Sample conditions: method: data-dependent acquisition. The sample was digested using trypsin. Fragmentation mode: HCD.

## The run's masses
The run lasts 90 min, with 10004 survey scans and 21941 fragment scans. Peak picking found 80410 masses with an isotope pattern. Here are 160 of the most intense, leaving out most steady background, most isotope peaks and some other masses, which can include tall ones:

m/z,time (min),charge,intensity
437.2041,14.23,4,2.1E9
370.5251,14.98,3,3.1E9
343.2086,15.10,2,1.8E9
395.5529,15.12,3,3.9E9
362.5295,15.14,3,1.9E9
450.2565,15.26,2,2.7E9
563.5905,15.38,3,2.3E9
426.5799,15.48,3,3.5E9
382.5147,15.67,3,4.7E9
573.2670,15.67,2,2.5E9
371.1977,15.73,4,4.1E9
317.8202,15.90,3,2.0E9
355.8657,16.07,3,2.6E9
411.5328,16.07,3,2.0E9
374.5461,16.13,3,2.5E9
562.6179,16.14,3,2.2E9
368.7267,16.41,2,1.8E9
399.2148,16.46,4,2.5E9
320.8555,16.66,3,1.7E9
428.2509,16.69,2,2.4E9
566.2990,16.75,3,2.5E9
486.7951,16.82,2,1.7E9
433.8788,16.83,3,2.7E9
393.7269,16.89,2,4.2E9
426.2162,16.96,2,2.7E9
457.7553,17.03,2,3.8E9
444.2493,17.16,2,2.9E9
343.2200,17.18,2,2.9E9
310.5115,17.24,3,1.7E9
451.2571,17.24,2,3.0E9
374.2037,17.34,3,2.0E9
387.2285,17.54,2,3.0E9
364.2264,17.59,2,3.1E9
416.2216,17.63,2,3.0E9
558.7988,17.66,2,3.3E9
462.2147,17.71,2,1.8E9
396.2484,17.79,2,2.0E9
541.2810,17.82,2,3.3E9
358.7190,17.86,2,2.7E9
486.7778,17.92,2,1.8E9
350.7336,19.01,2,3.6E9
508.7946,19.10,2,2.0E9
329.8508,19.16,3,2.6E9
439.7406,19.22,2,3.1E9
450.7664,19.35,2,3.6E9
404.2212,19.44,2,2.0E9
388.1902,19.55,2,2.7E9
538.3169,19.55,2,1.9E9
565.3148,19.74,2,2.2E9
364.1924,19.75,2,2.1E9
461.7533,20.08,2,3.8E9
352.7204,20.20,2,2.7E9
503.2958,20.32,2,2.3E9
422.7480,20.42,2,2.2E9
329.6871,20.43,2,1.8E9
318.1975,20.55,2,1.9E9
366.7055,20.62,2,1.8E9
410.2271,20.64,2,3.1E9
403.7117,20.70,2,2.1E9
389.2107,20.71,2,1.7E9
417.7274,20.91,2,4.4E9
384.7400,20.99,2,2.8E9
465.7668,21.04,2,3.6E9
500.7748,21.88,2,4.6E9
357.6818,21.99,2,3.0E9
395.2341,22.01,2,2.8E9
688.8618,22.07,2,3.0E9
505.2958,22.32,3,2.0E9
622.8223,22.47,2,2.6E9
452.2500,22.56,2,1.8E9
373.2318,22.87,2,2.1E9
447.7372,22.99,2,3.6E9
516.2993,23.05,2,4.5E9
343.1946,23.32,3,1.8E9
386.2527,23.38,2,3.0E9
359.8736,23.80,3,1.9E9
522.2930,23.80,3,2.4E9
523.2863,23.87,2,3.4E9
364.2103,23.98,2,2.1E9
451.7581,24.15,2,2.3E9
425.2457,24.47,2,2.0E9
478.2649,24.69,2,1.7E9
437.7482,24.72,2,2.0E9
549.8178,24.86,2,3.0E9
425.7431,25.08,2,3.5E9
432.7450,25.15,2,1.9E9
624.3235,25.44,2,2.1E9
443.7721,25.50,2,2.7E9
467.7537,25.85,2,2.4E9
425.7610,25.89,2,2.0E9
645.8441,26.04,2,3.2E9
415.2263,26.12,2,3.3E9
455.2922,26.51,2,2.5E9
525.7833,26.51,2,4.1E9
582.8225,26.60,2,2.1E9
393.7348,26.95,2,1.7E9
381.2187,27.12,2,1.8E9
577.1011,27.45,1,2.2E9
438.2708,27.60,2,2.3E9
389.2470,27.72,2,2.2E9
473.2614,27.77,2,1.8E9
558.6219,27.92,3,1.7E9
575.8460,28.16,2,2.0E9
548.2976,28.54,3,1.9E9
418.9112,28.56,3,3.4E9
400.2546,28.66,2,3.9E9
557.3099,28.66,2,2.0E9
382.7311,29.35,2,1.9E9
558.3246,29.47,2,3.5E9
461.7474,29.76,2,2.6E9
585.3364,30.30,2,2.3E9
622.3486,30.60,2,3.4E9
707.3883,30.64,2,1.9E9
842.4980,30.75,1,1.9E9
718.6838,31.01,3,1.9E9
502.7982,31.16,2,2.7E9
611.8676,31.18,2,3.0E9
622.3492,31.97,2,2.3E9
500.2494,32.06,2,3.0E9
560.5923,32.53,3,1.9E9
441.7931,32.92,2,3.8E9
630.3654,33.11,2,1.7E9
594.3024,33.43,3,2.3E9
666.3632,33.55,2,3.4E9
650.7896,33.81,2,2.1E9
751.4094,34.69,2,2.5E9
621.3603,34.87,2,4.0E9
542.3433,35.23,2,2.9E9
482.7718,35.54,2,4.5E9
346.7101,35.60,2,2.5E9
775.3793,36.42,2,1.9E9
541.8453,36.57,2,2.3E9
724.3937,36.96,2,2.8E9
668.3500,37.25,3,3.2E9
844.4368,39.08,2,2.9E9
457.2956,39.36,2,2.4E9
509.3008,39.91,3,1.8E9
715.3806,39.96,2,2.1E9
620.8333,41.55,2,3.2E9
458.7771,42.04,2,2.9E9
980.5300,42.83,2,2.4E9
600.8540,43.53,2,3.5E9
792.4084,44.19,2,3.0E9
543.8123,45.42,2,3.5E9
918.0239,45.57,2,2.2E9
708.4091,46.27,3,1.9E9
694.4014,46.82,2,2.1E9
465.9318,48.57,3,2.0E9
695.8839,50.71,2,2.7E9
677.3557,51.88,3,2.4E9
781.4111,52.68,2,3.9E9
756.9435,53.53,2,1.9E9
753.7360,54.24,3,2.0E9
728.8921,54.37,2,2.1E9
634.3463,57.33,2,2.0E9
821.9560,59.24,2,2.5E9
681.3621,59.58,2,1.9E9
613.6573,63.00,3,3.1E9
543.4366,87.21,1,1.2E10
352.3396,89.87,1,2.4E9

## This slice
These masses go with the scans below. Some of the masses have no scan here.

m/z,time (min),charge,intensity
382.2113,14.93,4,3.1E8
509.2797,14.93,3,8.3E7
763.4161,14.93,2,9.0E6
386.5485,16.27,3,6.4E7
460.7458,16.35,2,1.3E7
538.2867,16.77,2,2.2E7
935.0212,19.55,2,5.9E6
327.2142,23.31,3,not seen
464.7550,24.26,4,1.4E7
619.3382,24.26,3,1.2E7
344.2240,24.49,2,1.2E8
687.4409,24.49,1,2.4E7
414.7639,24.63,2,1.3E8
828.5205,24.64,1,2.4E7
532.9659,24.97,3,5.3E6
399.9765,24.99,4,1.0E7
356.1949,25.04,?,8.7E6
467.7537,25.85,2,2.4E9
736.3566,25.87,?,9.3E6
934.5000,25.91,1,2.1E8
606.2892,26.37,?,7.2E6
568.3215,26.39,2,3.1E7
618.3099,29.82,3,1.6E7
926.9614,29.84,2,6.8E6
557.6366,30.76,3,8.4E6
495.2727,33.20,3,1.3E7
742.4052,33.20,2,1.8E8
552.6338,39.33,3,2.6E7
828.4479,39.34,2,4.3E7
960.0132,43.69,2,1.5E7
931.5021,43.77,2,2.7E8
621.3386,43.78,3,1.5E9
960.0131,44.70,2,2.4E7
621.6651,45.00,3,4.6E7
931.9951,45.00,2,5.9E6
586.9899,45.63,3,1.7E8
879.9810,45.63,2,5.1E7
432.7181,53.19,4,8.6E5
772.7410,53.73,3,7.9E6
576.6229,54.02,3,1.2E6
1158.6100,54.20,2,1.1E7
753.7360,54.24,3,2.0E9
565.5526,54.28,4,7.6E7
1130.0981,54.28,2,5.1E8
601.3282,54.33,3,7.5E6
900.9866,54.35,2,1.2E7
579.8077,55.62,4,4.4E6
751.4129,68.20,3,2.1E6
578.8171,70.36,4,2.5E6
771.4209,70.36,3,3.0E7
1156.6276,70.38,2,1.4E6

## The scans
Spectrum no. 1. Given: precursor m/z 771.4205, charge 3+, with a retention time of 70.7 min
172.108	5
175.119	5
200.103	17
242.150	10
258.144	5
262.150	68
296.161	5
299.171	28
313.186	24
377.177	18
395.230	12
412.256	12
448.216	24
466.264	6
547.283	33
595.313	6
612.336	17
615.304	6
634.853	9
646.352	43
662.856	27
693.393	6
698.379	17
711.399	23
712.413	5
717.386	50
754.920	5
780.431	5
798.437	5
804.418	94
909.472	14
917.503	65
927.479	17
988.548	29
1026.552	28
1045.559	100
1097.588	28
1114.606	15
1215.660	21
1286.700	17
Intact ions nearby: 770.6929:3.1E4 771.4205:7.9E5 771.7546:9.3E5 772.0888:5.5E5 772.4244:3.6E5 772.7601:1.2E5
Interpretation: QAIVAEVSEVAK(ac)GALSAVVADSR (confidence 90%)
Fragment annotation:
- 172.108: a2
- 175.119: y1
- 200.103: b2
- 242.150: internal-AK(ac)
- 258.144: internal-SAV
- 262.150: y2
- 296.161: b3-NH3
- 299.171: internal-AK(ac)G
- 313.186: b3
- 377.177: y3
- 395.230: b4-NH3
- 412.256: b4
- 448.216: y4
- 466.264: b5-NH3
- 547.283: y5
- 595.313: b6-NH3
- 612.336: b6
- 634.853: y13-H2O^2
- 646.352: y6
- 662.856: b13^2
- 693.393: y14^2
- 698.379: b14^2
- 711.399: b7
- 717.386: y7
- 754.920: b15^2
- 780.431: b8-H2O
- 798.437: b8
- 804.418: y8
- 909.472: b9-H2O
- 917.503: y9
- 927.479: b9
- 988.548: y10
- 1026.552: b10
- 1045.559: y11
- 1097.588: b11
- 1215.660: y12
- 1286.700: y13

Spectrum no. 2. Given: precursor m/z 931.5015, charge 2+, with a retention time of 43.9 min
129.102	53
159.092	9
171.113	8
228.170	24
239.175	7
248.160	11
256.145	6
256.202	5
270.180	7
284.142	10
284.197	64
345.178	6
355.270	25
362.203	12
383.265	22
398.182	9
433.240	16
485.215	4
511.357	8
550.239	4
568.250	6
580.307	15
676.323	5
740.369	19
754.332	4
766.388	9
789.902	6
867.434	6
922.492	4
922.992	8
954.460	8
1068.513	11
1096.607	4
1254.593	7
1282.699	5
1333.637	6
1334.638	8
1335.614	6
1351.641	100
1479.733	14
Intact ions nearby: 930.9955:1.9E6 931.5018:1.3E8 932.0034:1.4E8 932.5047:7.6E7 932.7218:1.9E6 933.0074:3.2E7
Interpretation: LGIVKPWNSTWFANTK (confidence 99%)
Fragment annotation:
- 129.102: y1-H2O
- 159.092: immonium W
- 171.113: b2
- 228.170: internal-VK
- 248.160: y2
- 256.202: a3
- 270.180: internal-GIV
- 284.197: b3
- 345.178: y3-NH3
- 355.270: a4
- 362.203: y3
- 383.265: b4
- 398.182: internal-PWN
- 433.240: y4
- 485.215: internal-PWNS
- 511.357: b5
- 580.307: y5
- 676.323: y11^2
- 740.369: y12^2
- 766.388: y6
- 789.902: y13^2
- 867.434: y7
- 922.492: parent-H2O^2
- 922.992: parent-NH3^2
- 954.460: y8
- 1068.513: y9
- 1096.607: b10
- 1254.593: y10
- 1282.699: b11
- 1333.637: y11-H2O
- 1334.638: y11-H2O iso1
- 1351.641: y11
- 1479.733: y12

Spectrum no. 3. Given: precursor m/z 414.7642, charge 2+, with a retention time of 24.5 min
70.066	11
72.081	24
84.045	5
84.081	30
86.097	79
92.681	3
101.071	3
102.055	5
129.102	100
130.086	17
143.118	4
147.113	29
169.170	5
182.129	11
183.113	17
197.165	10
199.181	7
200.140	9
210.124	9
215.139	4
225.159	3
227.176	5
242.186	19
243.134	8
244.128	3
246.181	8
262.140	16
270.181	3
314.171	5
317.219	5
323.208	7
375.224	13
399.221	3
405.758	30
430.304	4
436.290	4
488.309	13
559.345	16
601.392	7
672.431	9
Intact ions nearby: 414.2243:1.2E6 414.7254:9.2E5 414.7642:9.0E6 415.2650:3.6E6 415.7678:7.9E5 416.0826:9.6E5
Interpretation: QVILLDK (confidence 99%)
Fragment annotation:
- 72.081: immonium V
- 84.045: immonium Q-NH3
- 84.081: immonium K-NH3
- 86.097: immonium L/I
- 101.071: a1
- 129.102: y1-H2O
- 130.086: y1-NH3
- 147.113: y1
- 199.181: internal-IL-CO
- 200.140: a2
- 210.124: b2-H2O
- 227.176: internal-IL
- 244.128: y2-H2O
- 262.140: y2
- 323.208: b3-H2O
- 375.224: y3
- 405.758: parent-H2O^2
- 436.290: b4-H2O
- 488.309: y4
- 601.392: y5

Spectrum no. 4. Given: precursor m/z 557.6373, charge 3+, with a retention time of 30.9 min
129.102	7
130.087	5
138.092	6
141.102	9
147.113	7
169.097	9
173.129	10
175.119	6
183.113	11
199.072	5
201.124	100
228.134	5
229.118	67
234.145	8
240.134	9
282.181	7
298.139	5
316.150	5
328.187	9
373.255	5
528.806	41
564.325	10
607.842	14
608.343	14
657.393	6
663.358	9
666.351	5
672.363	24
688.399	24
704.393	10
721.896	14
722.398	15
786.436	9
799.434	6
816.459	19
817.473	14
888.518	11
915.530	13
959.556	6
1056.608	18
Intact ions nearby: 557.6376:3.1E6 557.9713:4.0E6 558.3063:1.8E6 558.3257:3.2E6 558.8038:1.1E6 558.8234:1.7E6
Interpretation: DLVESAPAALK(cam)EGVSK (confidence 40%); else DLVESAPAALKE(cam)GVSK (confidence 30%)
Too few site-determining ions to place the modification firmly.
Fragment annotation for the first candidate:
- 129.102: y1-H2O
- 130.087: y1-NH3
- 141.102: internal-AP-CO
- 147.113: y1
- 169.097: internal-AP
- 201.124: a2
- 229.118: b2
- 234.145: y2
- 240.134: internal-APA
- 298.139: internal-VES-H2O
- 316.150: internal-VES
- 328.187: b3
- 528.806: y10^2
- 564.325: y11^2
- 607.842: y12^2
- 608.343: y12^2 iso1
- 663.358: y13-H2O^2
- 672.363: y13^2
- 704.393: y6
- 721.896: y14^2
- 722.398: y14^2 iso1
- 817.473: y7
- 888.518: y8
- 959.556: y9
- 1056.608: y10

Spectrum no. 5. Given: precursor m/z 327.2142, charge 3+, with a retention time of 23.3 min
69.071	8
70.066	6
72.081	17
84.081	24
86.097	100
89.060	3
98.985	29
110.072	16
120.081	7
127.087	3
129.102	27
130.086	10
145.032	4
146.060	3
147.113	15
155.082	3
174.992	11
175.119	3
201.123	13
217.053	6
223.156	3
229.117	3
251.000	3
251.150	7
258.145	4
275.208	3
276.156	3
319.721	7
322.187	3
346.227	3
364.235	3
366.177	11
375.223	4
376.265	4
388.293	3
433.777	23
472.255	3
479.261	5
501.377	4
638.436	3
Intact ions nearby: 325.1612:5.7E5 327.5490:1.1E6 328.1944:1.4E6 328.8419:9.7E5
Interpretation: IDLHLLKK (confidence 99%)
Fragment annotation:
- 84.081: immonium K-NH3
- 86.097: immonium L/I
- 110.072: immonium H
- 129.102: y1-H2O
- 130.086: y1-NH3
- 147.113: y1
- 201.123: a2
- 223.156: internal-LH-CO
- 229.117: b2
- 251.150: internal-LH
- 275.208: y2
- 319.721: y5^2
- 364.235: internal-LHL
- 366.177: internal-DLH
- 376.265: y6^2
- 388.293: y3
- 433.777: y7^2
- 479.261: b4
- 501.377: y4
- 638.436: y5

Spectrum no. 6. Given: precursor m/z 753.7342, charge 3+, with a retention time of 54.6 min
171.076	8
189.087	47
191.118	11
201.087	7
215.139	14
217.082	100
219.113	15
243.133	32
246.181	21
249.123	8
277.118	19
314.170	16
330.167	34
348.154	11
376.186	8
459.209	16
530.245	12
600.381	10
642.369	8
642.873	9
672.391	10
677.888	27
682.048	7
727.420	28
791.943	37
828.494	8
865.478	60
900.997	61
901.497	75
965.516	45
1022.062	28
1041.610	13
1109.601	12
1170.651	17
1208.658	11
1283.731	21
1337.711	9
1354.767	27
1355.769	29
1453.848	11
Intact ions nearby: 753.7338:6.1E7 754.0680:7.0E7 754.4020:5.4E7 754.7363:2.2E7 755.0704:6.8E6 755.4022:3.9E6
Interpretation: SELEAFEVALENVRPTVEVK (confidence 99%)
Fragment annotation:
- 189.087: a2
- 191.118: internal-AF-CO
- 201.087: internal-EA
- 215.139: internal-EL-CO
- 217.082: b2
- 219.113: internal-AF
- 243.133: internal-EL
- 246.181: y2
- 249.123: internal-FE-CO
- 277.118: internal-FE
- 314.170: internal-LEA
- 330.167: b3
- 348.154: internal-EAF
- 376.186: internal-FEV
- 459.209: b4
- 530.245: b5
- 642.369: y11^2
- 642.873: y11^2 iso1
- 672.391: y6
- 677.888: y12^2
- 727.420: y13^2
- 791.943: y14^2
- 828.494: y7
- 865.478: y15^2
- 900.997: y16^2
- 901.497: y16^2 iso1
- 965.516: y17^2
- 1022.062: y18^2
- 1041.610: y9
- 1170.651: y10
- 1283.731: y11
- 1354.767: y12
- 1355.769: y12 iso1
- 1453.848: y13

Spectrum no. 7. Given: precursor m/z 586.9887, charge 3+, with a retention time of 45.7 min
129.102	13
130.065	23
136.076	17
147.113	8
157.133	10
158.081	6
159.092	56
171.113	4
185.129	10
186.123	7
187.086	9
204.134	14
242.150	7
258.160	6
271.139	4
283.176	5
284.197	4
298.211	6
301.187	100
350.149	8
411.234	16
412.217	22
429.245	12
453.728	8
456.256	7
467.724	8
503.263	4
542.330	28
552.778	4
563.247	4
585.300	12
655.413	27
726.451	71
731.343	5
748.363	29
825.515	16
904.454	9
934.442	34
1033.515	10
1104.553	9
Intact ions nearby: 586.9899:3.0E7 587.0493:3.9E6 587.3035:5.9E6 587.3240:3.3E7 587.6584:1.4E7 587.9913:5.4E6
Interpretation: GKGNVEYWVALIQPGK (confidence 99%)
Fragment annotation:
- 129.102: y1-H2O
- 136.076: immonium Y
- 147.113: y1
- 157.133: internal-AL-CO
- 159.092: immonium W
- 171.113: internal-VA
- 185.129: internal-AL
- 186.123: b2
- 204.134: y2
- 242.150: internal-IQ
- 271.139: internal-GNV
- 283.176: y3-H2O
- 284.197: internal-VAL
- 298.211: internal-ALI
- 301.187: y3
- 350.149: internal-YW
- 411.234: y4-H2O
- 412.217: y4-NH3
- 429.245: y4
- 456.256: b5
- 467.724: b8^2
- 542.330: y5
- 552.778: b10^2
- 585.300: b6
- 655.413: y6
- 726.451: y7
- 731.343: b7-NH3
- 748.363: b7
- 825.515: y8
- 934.442: b8
- 1033.515: b9
- 1104.553: b10

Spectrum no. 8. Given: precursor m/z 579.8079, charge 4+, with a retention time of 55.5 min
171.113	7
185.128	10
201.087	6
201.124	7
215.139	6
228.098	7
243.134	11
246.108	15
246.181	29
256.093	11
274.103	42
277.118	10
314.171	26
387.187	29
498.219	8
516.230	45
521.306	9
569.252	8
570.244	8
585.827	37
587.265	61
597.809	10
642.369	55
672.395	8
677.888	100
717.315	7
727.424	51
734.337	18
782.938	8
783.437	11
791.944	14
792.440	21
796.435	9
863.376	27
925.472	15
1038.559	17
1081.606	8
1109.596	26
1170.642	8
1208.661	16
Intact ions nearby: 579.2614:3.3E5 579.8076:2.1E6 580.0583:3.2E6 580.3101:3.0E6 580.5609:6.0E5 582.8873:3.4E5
Against scan 6, this peptide measures about 57.02 Da heavier. Recurring here: that scan's y2, y6, y10, y11^2, y12^2, y13^2 and y14^2. Moved by the same mass: that scan's b2 to 274.103, b3 to 387.187, b4 to 516.230, b5 to 587.265.
Interpretation: (cam)-SELEAFEVALENVRPTVEVK (confidence 60%); else SE(cam)LEAFEVALENVRPTVEVK (confidence 10%)
Too few site-determining ions to place the modification firmly.
Fragment annotation for the first candidate:
- 171.113: internal-VA
- 185.128: internal-AL
- 201.087: internal-EA
- 201.124: internal-TV
- 215.139: internal-EL-CO
- 243.134: internal-EL
- 246.108: a2
- 246.181: y2
- 256.093: b2-H2O
- 274.103: b2
- 277.118: internal-FE
- 314.171: internal-LEA
- 387.187: b3
- 498.219: b4-H2O
- 516.230: b4
- 521.306: y9^2
- 569.252: b5-H2O
- 585.827: y10^2
- 587.265: b5
- 642.369: y11^2
- 672.395: y6
- 677.888: y12^2
- 727.424: y13^2
- 734.337: b6
- 782.938: y14-H2O^2
- 783.437: y14-NH3^2
- 791.944: y14^2
- 792.440: y14^2 iso1
- 863.376: b7
- 1170.642: y10

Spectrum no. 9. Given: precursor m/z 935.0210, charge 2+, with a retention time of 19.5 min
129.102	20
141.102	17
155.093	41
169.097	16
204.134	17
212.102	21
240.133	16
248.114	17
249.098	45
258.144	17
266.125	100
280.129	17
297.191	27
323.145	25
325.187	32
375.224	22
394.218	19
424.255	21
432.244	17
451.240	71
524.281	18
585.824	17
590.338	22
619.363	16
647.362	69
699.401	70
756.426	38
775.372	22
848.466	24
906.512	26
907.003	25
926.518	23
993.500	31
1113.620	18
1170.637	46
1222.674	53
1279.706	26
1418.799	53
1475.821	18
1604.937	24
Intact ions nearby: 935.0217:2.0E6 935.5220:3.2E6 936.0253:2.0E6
Interpretation: HQK(cam)PVPALNQPGGIVEK (confidence 40%)
Fragment annotation:
- 129.102: y1-H2O
- 141.102: internal-PA-CO
- 169.097: internal-PA
- 212.102: internal-PGG
- 248.114: b2-H2O
- 249.098: b2-NH3
- 258.144: y2-H2O
- 266.125: b2
- 325.187: internal-PGGI
- 375.224: y3
- 424.255: internal-PGGIV
- 451.240: b3
- 524.281: internal-PALNQ
- 585.824: b10^2
- 619.363: a5
- 647.362: b5
- 699.401: y7
- 1170.637: b10
- 1222.674: y12
- 1418.799: y14

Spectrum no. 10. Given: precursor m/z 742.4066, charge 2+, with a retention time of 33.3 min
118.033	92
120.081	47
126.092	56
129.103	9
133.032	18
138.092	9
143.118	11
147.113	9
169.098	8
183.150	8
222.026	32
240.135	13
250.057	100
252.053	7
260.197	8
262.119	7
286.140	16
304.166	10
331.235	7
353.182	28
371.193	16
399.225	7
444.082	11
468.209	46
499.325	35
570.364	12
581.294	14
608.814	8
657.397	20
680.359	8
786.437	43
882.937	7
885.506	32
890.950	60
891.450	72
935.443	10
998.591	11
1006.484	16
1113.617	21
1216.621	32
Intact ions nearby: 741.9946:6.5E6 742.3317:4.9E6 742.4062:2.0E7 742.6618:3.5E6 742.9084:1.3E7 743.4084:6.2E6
Interpretation: EAK(ac)DLVESAPAALK (confidence 90%)
Fragment annotation:
- 126.092: immonium K(ac)-NH3
- 129.103: y1-H2O
- 143.118: immonium K(ac)
- 147.113: y1
- 240.135: internal-APA
- 260.197: y2
- 331.235: y3
- 353.182: b3-H2O
- 371.193: b3
- 399.225: internal-K(ac)DL
- 468.209: b4-H2O
- 499.325: y5
- 570.364: y6
- 581.294: b5-H2O
- 657.397: y7
- 680.359: b6-H2O
- 786.437: y8
- 885.506: y9
- 998.591: y10
- 1113.617: y11

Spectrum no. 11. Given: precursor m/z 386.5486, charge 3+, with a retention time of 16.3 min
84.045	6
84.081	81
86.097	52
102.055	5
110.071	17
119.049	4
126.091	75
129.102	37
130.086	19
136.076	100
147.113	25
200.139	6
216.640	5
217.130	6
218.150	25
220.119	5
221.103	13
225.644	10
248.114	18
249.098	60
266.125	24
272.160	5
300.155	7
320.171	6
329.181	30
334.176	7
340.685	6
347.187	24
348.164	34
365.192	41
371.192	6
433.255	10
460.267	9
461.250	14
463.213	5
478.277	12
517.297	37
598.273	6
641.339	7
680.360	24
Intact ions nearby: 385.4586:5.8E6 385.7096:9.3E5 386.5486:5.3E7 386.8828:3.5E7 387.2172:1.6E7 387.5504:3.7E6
Interpretation: QHVLYK(ac)EAK (confidence 45%); else QHVIYK(ac)EAK (confidence 45%)
Leucine and isoleucine cannot be told apart here.
Fragment annotation for the first candidate:
- 84.045: immonium E-H2O
- 84.081: immonium K-NH3
- 86.097: immonium L/I
- 102.055: immonium E
- 110.071: immonium H
- 126.091: immonium K(ac)-NH3
- 129.102: y1-H2O
- 130.086: y1-NH3
- 136.076: immonium Y
- 147.113: y1
- 200.139: y2-H2O
- 218.150: y2
- 248.114: b2-H2O
- 249.098: b2-NH3
- 266.125: b2
- 272.160: internal-K(ac)E-CO
- 300.155: internal-K(ac)E
- 329.181: y3-H2O
- 334.176: internal-YK(ac)
- 340.685: y5^2
- 348.164: b3-NH3
- 365.192: b3
- 371.192: internal-K(ac)EA
- 460.267: b4-H2O
- 461.250: b4-NH3
- 478.277: b4
- 517.297: y4
- 641.339: b5
- 680.360: y5

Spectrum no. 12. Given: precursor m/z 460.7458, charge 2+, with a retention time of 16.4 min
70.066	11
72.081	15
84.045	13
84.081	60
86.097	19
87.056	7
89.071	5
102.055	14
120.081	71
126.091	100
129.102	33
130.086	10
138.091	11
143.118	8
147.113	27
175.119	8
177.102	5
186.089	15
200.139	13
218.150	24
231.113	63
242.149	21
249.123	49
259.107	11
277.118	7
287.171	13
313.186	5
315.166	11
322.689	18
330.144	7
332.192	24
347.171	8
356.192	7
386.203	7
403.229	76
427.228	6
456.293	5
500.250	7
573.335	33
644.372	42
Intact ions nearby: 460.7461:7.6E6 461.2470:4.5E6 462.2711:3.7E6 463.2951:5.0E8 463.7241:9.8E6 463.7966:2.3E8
Interpretation: EFAK(ac)ANAK (confidence 90%)
Fragment annotation:
- 84.045: immonium E-H2O
- 84.081: immonium K-NH3
- 87.056: immonium N
- 102.055: a1
- 120.081: immonium F
- 126.091: immonium K(ac)-NH3
- 129.102: y1-H2O
- 130.086: y1-NH3
- 143.118: immonium K(ac)
- 147.113: y1
- 200.139: y2-H2O
- 218.150: y2
- 242.149: internal-AK(ac)
- 249.123: a2
- 259.107: b2-H2O
- 277.118: b2
- 287.171: y5^2
- 313.186: internal-AK(ac)A
- 315.166: y3-NH3
- 322.689: y6^2
- 330.144: b3-H2O
- 332.192: y3
- 356.192: internal-K(ac)AN
- 386.203: y4-NH3
- 403.229: y4
- 427.228: internal-AK(ac)AN
- 500.250: b4-H2O
- 573.335: y5
- 644.372: y6

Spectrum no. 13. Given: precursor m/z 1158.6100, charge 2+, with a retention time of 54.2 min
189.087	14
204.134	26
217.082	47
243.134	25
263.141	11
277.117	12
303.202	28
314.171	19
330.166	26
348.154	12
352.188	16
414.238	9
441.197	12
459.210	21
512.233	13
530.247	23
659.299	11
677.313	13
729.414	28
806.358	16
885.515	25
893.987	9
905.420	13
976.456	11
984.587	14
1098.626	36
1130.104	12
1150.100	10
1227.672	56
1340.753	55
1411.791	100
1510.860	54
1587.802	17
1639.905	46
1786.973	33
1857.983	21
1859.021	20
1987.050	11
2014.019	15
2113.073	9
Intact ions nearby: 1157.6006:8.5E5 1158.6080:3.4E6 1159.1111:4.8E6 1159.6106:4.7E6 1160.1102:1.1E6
Interpretation: not identified

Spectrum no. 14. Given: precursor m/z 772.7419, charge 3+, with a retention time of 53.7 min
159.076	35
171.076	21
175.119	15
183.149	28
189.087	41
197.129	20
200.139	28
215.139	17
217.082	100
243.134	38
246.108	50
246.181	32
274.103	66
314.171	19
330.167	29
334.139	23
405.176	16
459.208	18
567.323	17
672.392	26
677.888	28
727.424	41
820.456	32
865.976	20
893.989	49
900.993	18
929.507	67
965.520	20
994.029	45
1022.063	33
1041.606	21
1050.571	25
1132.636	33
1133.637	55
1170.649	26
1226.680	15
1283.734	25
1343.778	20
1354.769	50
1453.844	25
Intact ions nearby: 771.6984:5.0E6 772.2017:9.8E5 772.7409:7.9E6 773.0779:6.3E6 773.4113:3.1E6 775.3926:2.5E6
Interpretation: unassigned

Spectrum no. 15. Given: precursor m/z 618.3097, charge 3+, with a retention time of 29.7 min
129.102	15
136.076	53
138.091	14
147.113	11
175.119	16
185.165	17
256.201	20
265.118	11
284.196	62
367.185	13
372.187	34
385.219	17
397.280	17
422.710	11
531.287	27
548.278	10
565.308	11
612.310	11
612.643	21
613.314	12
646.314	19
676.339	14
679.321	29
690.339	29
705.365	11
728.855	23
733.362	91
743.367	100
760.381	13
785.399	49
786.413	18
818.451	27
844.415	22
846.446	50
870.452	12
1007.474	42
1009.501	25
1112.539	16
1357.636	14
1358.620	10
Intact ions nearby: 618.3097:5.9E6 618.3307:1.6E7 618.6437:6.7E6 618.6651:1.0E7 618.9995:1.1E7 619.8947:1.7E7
Interpretation: RLDYQGIYTPDQVER (confidence 99%)
Fragment annotation:
- 136.076: immonium Y
- 175.119: y1
- 265.118: internal-YT
- 367.185: b6^2
- 372.187: y6^2
- 385.219: b3
- 422.710: y7^2
- 531.287: y4
- 548.278: b4
- 612.310: parent-H2O^3
- 612.643: parent-H2O^3 iso1
- 646.314: y5
- 676.339: b5
- 705.365: a6
- 733.362: b6
- 743.367: y6
- 818.451: a7
- 844.415: y7
- 846.446: b7
- 1007.474: y8
- 1009.501: b8

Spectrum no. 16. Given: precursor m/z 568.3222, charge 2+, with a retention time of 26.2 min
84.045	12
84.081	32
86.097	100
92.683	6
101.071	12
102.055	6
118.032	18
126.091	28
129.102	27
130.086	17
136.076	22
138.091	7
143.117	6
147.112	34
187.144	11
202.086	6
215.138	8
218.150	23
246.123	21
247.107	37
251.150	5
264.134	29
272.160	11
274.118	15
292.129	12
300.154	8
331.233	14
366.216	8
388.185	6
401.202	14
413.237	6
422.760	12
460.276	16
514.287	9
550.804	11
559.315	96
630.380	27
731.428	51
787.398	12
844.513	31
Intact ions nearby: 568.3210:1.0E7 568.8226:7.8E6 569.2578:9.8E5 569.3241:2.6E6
Interpretation: QYLTK(ac)ELAK (confidence 90%)
Fragment annotation:
- 84.045: immonium E-H2O
- 84.081: immonium K-NH3
- 86.097: immonium L/I
- 101.071: a1
- 102.055: immonium E
- 126.091: immonium K(ac)-NH3
- 129.102: y1-H2O
- 130.086: y1-NH3
- 136.076: immonium Y
- 143.117: immonium K(ac)
- 147.112: y1
- 187.144: internal-LT-CO
- 215.138: internal-LT
- 218.150: y2
- 264.134: a2
- 272.160: internal-TK(ac)
- 274.118: b2-H2O
- 292.129: b2
- 300.154: internal-K(ac)E
- 331.233: y3
- 366.216: y6^2
- 388.185: b3-NH3
- 401.202: internal-TK(ac)E
- 413.237: internal-K(ac)EL
- 422.760: y7^2
- 460.276: y4
- 514.287: internal-LTK(ac)E
- 559.315: parent-H2O^2
- 630.380: y5
- 731.428: y6
- 787.398: b6-H2O
- 844.513: y7

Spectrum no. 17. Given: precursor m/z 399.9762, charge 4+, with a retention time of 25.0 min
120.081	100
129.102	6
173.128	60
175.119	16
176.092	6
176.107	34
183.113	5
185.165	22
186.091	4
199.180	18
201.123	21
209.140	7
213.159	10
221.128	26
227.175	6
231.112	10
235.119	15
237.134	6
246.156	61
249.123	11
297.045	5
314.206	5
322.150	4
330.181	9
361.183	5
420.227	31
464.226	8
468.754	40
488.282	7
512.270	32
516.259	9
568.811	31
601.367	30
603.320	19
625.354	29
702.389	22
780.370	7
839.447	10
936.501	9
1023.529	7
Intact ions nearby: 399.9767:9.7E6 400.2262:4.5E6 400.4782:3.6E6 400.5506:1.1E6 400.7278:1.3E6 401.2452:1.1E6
Interpretation: FTVLISPHVNKDAR (confidence 99%)
Fragment annotation:
- 120.081: immonium F
- 173.128: internal-TV-CO
- 175.119: y1
- 183.113: internal-TV-H2O
- 185.165: internal-VL-CO
- 199.180: internal-LI-CO
- 201.123: internal-TV
- 209.140: internal-HV-CO
- 213.159: internal-VL
- 221.128: a2
- 227.175: internal-LI
- 231.112: b2-H2O
- 235.119: internal-PH
- 237.134: internal-HV
- 246.156: y2
- 249.123: b2
- 314.206: internal-TVL
- 322.150: internal-SPH
- 330.181: b3-H2O
- 361.183: y3
- 420.227: y7^2
- 468.754: y8^2
- 512.270: y9^2
- 568.811: y10^2
- 603.320: y5
- 625.354: y11^2
- 702.389: y6
- 839.447: y7
- 936.501: y8
- 1023.529: y9

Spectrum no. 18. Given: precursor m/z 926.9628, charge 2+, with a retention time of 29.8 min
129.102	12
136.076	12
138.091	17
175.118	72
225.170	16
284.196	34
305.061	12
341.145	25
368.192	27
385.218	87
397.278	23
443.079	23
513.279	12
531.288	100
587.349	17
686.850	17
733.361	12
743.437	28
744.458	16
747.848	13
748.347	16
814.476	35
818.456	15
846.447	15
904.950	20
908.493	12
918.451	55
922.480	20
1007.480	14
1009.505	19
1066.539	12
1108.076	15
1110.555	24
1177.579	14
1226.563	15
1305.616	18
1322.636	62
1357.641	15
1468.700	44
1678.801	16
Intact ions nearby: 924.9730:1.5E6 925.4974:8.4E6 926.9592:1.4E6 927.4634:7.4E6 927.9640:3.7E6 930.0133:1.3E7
The same neutral mass as scan 15, at another charge and at about the same time. Recurring here: scan 15's b3, b6, b7, b8, y1, y4 and y8.
Interpretation: RLDYQGIYTPDQVER (confidence 99%)
Fragment annotation:
- 136.076: immonium Y
- 175.118: y1
- 341.145: internal-PDQ
- 368.192: b3-NH3
- 385.218: b3
- 513.279: y4-H2O
- 531.288: y4
- 733.361: b6
- 846.447: b7
- 918.451: parent-NH3^2
- 1007.480: y8
- 1009.505: b8
- 1110.555: b9
- 1177.579: y10
- 1305.616: b11-NH3
- 1322.636: b11
- 1468.700: y12
- 1678.801: b14

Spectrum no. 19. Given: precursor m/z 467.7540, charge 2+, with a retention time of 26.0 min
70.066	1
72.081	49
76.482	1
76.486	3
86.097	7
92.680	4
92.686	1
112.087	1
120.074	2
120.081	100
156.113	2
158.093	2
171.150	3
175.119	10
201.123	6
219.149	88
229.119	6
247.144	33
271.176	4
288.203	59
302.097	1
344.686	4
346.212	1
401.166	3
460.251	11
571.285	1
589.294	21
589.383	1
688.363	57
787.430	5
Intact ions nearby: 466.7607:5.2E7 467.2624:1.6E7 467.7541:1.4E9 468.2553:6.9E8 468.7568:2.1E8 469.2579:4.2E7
Interpretation: FVVEGDLR (confidence 99%)
Fragment annotation:
- 72.081: immonium V
- 86.097: immonium L/I
- 112.087: immonium R-NH3
- 120.081: immonium F
- 158.093: y1-NH3
- 175.119: y1
- 201.123: internal-VE-CO
- 219.149: a2
- 229.119: internal-VE
- 247.144: b2
- 271.176: y2-NH3
- 288.203: y2
- 302.097: internal-EGD
- 344.686: y6^2
- 346.212: b3
- 401.166: internal-VEGD
- 460.251: y4
- 571.285: y5-H2O
- 589.294: y5
- 688.363: y6
- 787.430: y7

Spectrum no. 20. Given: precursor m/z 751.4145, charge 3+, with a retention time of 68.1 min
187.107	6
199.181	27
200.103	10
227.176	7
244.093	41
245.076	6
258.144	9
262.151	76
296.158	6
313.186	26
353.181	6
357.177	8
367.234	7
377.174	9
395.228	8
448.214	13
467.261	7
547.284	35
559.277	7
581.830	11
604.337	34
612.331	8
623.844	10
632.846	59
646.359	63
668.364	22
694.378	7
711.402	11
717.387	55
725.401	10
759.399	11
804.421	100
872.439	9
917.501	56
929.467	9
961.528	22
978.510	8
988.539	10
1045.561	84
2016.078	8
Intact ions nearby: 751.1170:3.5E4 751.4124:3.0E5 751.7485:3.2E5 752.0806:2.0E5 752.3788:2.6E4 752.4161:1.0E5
Against scan 1, this peptide measures about 60.02 Da lighter. Shared peaks include that scan's y3, y4, y5, y7, y8, y9, y10 and y11. Moved by the same mass, divided by the ion's charge: that scan's b13^2 to 632.846, b14^2 to 668.364.
Interpretation: QAIVAEVSE(-h2o)VAKGALSAVVADSR (confidence 55%); else QAIVAEVS(-h2o)EVAKGALSAVVADSR (confidence 20%)
Too few site-determining ions to place the modification firmly.
Fragment annotation for the first candidate:
- 187.107: internal-VS
- 200.103: b2
- 258.144: internal-SAV
- 262.151: y2
- 296.158: b3-NH3
- 313.186: b3
- 377.174: y3
- 395.228: b4-NH3
- 448.214: y4
- 547.284: y5
- 604.337: b12^2
- 612.331: b6
- 623.844: b13-H2O^2
- 632.846: b13^2
- 668.364: b14^2
- 694.378: b7-NH3
- 711.402: b7
- 717.387: y7
- 804.421: y8
- 917.501: y9
- 961.528: y20-H2O^2
- 988.539: y10
- 1045.561: y11

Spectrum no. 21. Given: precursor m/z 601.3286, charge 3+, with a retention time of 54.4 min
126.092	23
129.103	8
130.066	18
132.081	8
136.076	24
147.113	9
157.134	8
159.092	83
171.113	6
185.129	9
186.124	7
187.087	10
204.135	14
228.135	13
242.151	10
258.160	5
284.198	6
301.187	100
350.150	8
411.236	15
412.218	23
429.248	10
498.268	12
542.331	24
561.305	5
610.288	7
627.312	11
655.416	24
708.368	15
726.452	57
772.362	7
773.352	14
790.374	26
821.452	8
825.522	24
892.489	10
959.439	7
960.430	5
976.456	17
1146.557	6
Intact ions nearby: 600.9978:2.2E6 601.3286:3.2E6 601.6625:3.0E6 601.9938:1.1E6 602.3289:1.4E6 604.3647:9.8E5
Interpretation: (ac)-GKGNVEYWVALIQPGK as its M+1 isotope (confidence 50%); else GK(ac)GNVEYWVALIQPGK as its M+1 isotope (confidence 50%)
Too few site-determining ions to place the modification firmly.
Fragment annotation for the first candidate:
- 129.103: y1-H2O
- 136.076: immonium Y
- 147.113: y1
- 157.134: internal-AL-CO
- 159.092: immonium W
- 171.113: internal-VA
- 185.129: internal-AL
- 186.124: y2-H2O
- 204.135: y2
- 228.135: b2
- 242.151: internal-IQ
- 284.198: internal-VAL
- 301.187: y3
- 350.150: internal-YW
- 411.236: y4-H2O
- 412.218: y4-NH3
- 429.248: y4
- 498.268: b5
- 542.331: y5
- 610.288: b6-NH3
- 627.312: b6
- 655.416: y6
- 726.452: y7
- 772.362: b7-H2O
- 773.352: b7-NH3
- 790.374: b7
- 825.522: y8
- 976.456: b8
- 1146.557: b10

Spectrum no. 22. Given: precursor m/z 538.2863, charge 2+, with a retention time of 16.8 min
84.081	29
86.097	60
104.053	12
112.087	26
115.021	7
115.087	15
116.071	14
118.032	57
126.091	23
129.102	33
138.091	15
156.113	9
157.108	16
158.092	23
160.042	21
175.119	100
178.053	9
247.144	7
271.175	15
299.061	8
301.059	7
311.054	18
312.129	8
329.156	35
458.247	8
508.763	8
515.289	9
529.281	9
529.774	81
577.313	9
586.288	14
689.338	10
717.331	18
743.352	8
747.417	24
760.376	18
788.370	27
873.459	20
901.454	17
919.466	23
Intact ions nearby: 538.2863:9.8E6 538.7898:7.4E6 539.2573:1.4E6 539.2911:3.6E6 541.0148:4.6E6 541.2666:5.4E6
Interpretation: RGDK(ac)SMALR (confidence 90%)
Fragment annotation:
- 86.097: immonium L/I
- 104.053: immonium M
- 112.087: immonium R-NH3
- 126.091: immonium K(ac)-NH3
- 157.108: y1-H2O
- 158.092: y1-NH3
- 175.119: y1
- 271.175: y2-NH3
- 312.129: b3-NH3
- 329.156: b3
- 529.281: parent-H2O^2
- 529.774: parent-NH3^2
- 577.313: y5
- 586.288: b5
- 689.338: a6
- 717.331: b6
- 747.417: y6
- 760.376: a7
- 788.370: b7
- 873.459: a8
- 901.454: b8
- 919.466: y8

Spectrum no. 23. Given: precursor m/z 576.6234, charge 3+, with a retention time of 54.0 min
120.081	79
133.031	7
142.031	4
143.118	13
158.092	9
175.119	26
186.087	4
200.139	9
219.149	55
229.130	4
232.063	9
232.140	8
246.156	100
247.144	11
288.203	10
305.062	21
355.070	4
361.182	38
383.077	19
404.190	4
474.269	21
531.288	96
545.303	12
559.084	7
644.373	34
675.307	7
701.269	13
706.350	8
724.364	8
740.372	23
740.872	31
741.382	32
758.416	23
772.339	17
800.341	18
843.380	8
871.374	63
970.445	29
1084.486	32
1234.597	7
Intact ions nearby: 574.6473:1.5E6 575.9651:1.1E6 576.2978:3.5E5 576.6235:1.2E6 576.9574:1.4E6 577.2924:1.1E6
Interpretation: FVESVDVAVNLGIDAR with an aluminium ion in place of three protons (+23.958 Da) (unlocalised) (confidence 90%)
Fragment annotation:
- 120.081: immonium F
- 158.092: y1-NH3
- 175.119: y1
- 219.149: a2
- 246.156: y2
- 247.144: b2
- 361.182: y3
- 474.269: y4
- 531.288: y5
- 644.373: y6
- 701.269: b6
- 741.382: y7-NH3
- 758.416: y7
- 800.341: b7
- 843.380: a8
- 871.374: b8
- 970.445: b9
- 1084.486: b10

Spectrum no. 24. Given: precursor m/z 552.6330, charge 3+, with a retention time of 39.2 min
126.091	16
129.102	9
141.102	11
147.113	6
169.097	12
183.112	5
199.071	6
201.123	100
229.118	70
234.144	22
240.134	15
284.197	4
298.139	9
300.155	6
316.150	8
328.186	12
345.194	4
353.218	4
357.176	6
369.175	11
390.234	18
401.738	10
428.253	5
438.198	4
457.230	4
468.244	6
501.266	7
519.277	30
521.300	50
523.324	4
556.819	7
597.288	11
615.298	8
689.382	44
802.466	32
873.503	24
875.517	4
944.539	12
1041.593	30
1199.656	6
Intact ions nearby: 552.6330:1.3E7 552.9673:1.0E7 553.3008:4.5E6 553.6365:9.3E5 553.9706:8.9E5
Interpretation: DLVESAPAALK(ac)EGVSK (confidence 90%)
Fragment annotation:
- 126.091: immonium K(ac)-NH3
- 129.102: y1-H2O
- 141.102: internal-AP-CO
- 147.113: y1
- 169.097: internal-AP
- 201.123: a2
- 229.118: b2
- 234.144: y2
- 240.134: internal-APA
- 284.197: internal-LK(ac)
- 298.139: internal-VES-H2O
- 300.155: internal-K(ac)E
- 316.150: internal-VES
- 328.186: b3
- 345.194: y6^2
- 353.218: internal-PAAL
- 357.176: internal-K(ac)EG
- 390.234: y4
- 401.738: y7^2
- 428.253: y8-H2O^2
- 457.230: b4
- 501.266: y5-H2O
- 519.277: y5
- 521.300: y10^2
- 523.324: internal-PAALK(ac)
- 556.819: y11^2
- 597.288: b6-H2O
- 615.298: b6
- 689.382: y6
- 802.466: y7
- 873.503: y8
- 944.539: y9
- 1041.593: y10
- 1199.656: y12

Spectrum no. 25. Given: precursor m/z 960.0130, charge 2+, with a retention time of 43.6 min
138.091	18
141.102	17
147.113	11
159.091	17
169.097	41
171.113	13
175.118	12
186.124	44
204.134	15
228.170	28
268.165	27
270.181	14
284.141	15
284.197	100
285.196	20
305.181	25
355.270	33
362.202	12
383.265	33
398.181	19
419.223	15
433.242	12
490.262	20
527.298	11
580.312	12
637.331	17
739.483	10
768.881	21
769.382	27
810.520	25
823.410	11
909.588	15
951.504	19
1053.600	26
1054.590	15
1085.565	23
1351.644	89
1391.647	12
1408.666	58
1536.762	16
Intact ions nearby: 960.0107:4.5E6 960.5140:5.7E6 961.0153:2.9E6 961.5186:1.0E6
Interpretation: unassigned

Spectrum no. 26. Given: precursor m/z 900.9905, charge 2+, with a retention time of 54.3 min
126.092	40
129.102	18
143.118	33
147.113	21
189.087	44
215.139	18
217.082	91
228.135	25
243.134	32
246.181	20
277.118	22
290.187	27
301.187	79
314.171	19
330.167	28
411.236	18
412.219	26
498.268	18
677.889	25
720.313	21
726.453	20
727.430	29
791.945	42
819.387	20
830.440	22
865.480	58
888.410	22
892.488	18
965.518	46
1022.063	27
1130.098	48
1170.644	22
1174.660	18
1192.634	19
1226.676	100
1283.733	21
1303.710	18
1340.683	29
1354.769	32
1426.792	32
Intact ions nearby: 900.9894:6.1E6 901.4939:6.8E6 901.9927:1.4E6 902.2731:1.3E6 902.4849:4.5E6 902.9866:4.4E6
Interpretation: GK(ac)GNVEYWVALIQPGK (confidence 40%)
Fragment annotation:
- 126.092: immonium K(ac)-NH3
- 129.102: y1-H2O
- 143.118: immonium K(ac)
- 147.113: y1
- 228.135: b2
- 301.187: y3
- 411.236: y4-H2O
- 412.219: y4-NH3
- 498.268: b5
- 726.453: y7
- 1174.660: y10
- 1303.710: y11

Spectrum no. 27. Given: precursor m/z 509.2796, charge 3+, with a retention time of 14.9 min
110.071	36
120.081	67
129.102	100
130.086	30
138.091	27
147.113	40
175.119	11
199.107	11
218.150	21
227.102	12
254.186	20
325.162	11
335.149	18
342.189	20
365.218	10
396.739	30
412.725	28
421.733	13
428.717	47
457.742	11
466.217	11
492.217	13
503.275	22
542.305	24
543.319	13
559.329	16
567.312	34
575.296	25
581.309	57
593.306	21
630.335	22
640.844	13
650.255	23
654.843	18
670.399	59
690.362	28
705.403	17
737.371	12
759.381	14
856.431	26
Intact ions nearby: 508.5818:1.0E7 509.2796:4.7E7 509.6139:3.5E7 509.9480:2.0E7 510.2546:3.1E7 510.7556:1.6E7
Interpretation: ANRVTKPEAGHFAK (confidence 99%)
Fragment annotation:
- 110.071: immonium H
- 120.081: immonium F
- 129.102: y1-H2O
- 130.086: y1-NH3
- 147.113: y1
- 199.107: internal-PE-CO
- 218.150: y2
- 227.102: internal-PE
- 325.162: b3-NH3
- 342.189: b3
- 365.218: y3
- 428.717: y8^2
- 492.217: internal-PEAGH
- 503.275: parent-H2O^3
- 542.305: b5
- 581.309: b11^2
- 630.335: y6
- 654.843: b12^2
- 670.399: b6
- 690.362: b13^2
- 759.381: y7
- 856.431: y8

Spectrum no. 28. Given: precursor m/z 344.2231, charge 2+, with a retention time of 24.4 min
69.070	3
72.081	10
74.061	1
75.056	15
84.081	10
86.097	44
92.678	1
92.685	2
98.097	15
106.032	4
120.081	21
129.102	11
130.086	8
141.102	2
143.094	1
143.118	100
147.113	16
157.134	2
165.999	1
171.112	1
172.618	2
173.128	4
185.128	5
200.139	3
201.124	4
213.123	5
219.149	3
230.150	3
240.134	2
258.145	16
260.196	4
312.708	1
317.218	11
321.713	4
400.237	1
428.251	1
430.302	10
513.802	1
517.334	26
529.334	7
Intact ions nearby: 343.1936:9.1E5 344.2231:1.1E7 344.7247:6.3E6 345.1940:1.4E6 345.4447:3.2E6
Interpretation: AVSLGLK (confidence 85%); else LGSVALK (confidence 10%)
Another sequence also explains some of the peaks.
Fragment annotation for the first candidate:
- 72.081: immonium V
- 84.081: immonium K-NH3
- 86.097: immonium L/I
- 129.102: y1-H2O
- 130.086: y1-NH3
- 143.118: a2
- 147.113: y1
- 171.112: b2
- 173.128: internal-SL-CO
- 201.124: internal-SL
- 230.150: a3
- 240.134: b3-H2O
- 258.145: b3
- 260.196: y2
- 317.218: y3
- 428.251: b5
- 430.302: y4
- 517.334: y5

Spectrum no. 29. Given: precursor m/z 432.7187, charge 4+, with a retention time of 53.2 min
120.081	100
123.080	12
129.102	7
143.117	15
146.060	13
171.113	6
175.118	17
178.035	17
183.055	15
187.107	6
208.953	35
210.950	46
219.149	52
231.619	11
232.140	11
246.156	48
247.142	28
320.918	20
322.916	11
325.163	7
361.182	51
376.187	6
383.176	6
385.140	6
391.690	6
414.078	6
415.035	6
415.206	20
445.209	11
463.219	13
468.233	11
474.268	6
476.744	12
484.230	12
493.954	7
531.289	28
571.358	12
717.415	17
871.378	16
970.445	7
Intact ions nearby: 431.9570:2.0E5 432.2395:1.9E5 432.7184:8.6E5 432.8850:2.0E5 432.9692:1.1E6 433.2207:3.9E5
Same neutral mass as scan 23, in a different charge state. A modification may sit on another residue here, which would move the fragments between the two sites. Recurring here: that scan's b2, b8, b9, y1, y2, y3, y4 and y5.
Interpretation: FVESVDVAVNLGIDAR, carrying an aluminium ion in place of three protons (+23.958 Da) at an undetermined site (confidence 90%)
Fragment annotation:
- 120.081: immonium F
- 143.117: internal-VA-CO
- 171.113: internal-VA
- 175.118: y1
- 187.107: internal-SV
- 219.149: a2
- 246.156: y2
- 247.142: b2
- 361.182: y3
- 376.187: b3
- 445.209: b4-H2O
- 463.219: b4
- 474.268: y4
- 531.289: y5
- 871.378: b8
- 970.445: b9

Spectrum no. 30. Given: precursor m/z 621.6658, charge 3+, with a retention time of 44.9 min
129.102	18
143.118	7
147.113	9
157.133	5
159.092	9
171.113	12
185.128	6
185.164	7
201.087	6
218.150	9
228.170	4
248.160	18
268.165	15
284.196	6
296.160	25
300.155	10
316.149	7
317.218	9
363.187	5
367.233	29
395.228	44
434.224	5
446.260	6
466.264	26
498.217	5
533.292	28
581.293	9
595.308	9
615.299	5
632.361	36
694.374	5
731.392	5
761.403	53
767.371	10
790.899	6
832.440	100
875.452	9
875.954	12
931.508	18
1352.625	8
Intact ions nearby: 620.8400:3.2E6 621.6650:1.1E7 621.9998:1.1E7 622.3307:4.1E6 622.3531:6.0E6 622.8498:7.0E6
Compared with scan 2, this peptide measures about 0.99 Da heavier. Recurring here: that scan's b2, b3 and y2. Shifted by that mass: scan 2's y3 to 363.187, y4 to 434.224, y5 to 581.293, y6 to 767.371, y11 to 1352.625.
Interpretation: LGIVKPWNSTWFAN(deam)TK (confidence 99%)
Fragment annotation:
- 129.102: y1-H2O
- 143.118: a2
- 147.113: y1
- 159.092: immonium W
- 171.113: b2
- 248.160: y2
- 284.196: b3
- 363.187: y3
- 434.224: y4
- 446.260: b8-NH3^2
- 581.293: y5
- 767.371: y6
- 875.452: y15^2
- 875.954: y15^2 iso1
- 1352.625: y11

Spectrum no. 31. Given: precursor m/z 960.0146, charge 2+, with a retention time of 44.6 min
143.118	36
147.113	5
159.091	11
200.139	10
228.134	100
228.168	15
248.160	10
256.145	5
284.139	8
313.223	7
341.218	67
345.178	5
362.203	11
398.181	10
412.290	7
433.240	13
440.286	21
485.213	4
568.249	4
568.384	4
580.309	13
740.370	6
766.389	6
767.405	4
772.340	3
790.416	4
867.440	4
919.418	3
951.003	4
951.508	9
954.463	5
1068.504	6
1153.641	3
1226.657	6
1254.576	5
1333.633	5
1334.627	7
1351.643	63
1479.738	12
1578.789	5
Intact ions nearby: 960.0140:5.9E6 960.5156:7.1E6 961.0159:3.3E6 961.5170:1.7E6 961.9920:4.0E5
Relative to scan 2, the neutral mass is about 57.03 Da heavier. Shared peaks include scan 2's y6, y7, y8, y9, y10, y11, y12 and y12^2. Shifted by that mass: that scan's b2 to 228.134, b3 to 341.218, b4 to 440.286, b5 to 568.384, b10 to 1153.641.
Interpretation: (cam)-LGIVKPWNSTWFANTK (confidence 75%)
Fragment annotation:
- 143.118: a1
- 147.113: y1
- 159.091: immonium W
- 200.139: a2
- 228.134: b2
- 248.160: y2
- 256.145: internal-PW-CO
- 284.139: internal-PW
- 313.223: a3
- 341.218: b3
- 345.178: y3-NH3
- 362.203: y3
- 398.181: internal-PWN
- 412.290: a4
- 433.240: y4
- 440.286: b4
- 485.213: internal-PWNS
- 568.384: b5
- 580.309: y5
- 740.370: y12^2
- 766.389: y6
- 772.340: internal-PWNSTW
- 867.440: y7
- 951.003: parent-H2O^2
- 951.508: parent-NH3^2
- 954.463: y8
- 1068.504: y9
- 1153.641: b10
- 1254.576: y10
- 1333.633: y11-H2O
- 1334.627: y11-NH3
- 1351.643: y11
- 1479.738: y12
- 1578.789: y13

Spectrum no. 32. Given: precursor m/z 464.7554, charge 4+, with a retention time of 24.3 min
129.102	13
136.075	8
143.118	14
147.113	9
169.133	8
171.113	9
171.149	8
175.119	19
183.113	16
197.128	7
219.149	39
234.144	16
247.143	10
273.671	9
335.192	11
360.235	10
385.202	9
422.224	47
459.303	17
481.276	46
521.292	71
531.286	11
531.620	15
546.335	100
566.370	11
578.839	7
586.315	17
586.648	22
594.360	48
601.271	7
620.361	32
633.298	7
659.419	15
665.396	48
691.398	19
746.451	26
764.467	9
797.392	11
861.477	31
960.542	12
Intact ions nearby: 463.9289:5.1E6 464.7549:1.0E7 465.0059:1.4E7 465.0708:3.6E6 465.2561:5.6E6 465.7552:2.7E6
Interpretation: VFQTHSPVVDSISVK(cam)R (confidence 90%)
Fragment annotation:
- 175.119: y1
- 219.149: a2
- 247.143: b2
- 273.671: y4^2
- 360.235: y2
- 459.303: y3
- 546.335: y4
- 578.839: y10^2
- 586.315: y15^3
- 586.648: y15^3 iso1
- 659.419: y5
- 746.451: y6
- 797.392: b7
- 861.477: y7
- 960.542: y8

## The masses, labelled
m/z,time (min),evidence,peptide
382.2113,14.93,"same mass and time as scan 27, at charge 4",ANRVTKPEAGHFAK
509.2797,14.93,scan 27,ANRVTKPEAGHFAK
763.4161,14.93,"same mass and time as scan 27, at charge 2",ANRVTKPEAGHFAK
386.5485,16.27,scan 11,QHVLYK(ac)EAK (I or L uncertain)
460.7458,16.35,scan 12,EFAK(ac)ANAK
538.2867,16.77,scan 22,RGDK(ac)SMALR
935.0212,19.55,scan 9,HQK(cam)PVPALNQPGGIVEK (only a guess)
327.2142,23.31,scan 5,IDLHLLKK
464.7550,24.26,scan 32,VFQTHSPVVDSISVK(cam)R
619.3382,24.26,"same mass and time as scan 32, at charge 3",VFQTHSPVVDSISVK(cam)R
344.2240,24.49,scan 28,AVSLGLK
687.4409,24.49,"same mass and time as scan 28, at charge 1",AVSLGLK
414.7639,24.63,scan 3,QVILLDK
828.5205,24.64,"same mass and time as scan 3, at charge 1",QVILLDK
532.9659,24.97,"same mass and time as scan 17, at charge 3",FTVLISPHVNKDAR
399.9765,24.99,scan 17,FTVLISPHVNKDAR
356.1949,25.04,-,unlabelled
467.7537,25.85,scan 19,FVVEGDLR
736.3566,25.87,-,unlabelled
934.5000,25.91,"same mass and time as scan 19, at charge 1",FVVEGDLR
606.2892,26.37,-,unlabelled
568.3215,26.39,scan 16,QYLTK(ac)ELAK
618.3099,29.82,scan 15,RLDYQGIYTPDQVER
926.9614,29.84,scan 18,RLDYQGIYTPDQVER
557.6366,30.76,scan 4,DLVESAPAALK(cam)EGVSK (only a guess)
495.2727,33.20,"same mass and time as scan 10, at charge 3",EAK(ac)DLVESAPAALK
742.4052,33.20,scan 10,EAK(ac)DLVESAPAALK
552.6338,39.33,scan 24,DLVESAPAALK(ac)EGVSK
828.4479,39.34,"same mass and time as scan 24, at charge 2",DLVESAPAALK(ac)EGVSK
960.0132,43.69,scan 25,unlabelled
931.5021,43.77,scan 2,LGIVKPWNSTWFANTK
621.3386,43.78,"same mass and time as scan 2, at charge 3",LGIVKPWNSTWFANTK
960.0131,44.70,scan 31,(cam)-LGIVKPWNSTWFANTK (uncertain)
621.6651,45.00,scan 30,LGIVKPWNSTWFAN(deam)TK
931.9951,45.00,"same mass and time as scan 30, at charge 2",LGIVKPWNSTWFAN(deam)TK
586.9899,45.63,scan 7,GKGNVEYWVALIQPGK
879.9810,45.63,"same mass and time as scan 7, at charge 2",GKGNVEYWVALIQPGK
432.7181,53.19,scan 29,"FVESVDVAVNLGIDAR plus an aluminium ion in place of three protons (+23.958 Da), site not determined"
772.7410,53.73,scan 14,unlabelled
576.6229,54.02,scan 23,"FVESVDVAVNLGIDAR plus an aluminium ion in place of three protons (+23.958 Da), site not determined"
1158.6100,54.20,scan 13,unlabelled
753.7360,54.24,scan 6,SELEAFEVALENVRPTVEVK
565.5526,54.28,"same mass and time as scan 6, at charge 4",SELEAFEVALENVRPTVEVK
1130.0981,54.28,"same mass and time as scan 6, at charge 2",SELEAFEVALENVRPTVEVK
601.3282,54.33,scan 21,(ac)-GKGNVEYWVALIQPGK as its M+1 isotope (site uncertain)
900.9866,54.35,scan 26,GK(ac)GNVEYWVALIQPGK (only a guess)
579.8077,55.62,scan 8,(cam)-SELEAFEVALENVRPTVEVK (uncertain)
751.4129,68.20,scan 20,QAIVAEVSE(-h2o)VAKGALSAVVADSR (uncertain)
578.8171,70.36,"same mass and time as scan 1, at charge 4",QAIVAEVSEVAK(ac)GALSAVVADSR
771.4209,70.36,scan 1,QAIVAEVSEVAK(ac)GALSAVVADSR
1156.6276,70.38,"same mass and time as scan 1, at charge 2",QAIVAEVSEVAK(ac)GALSAVVADSR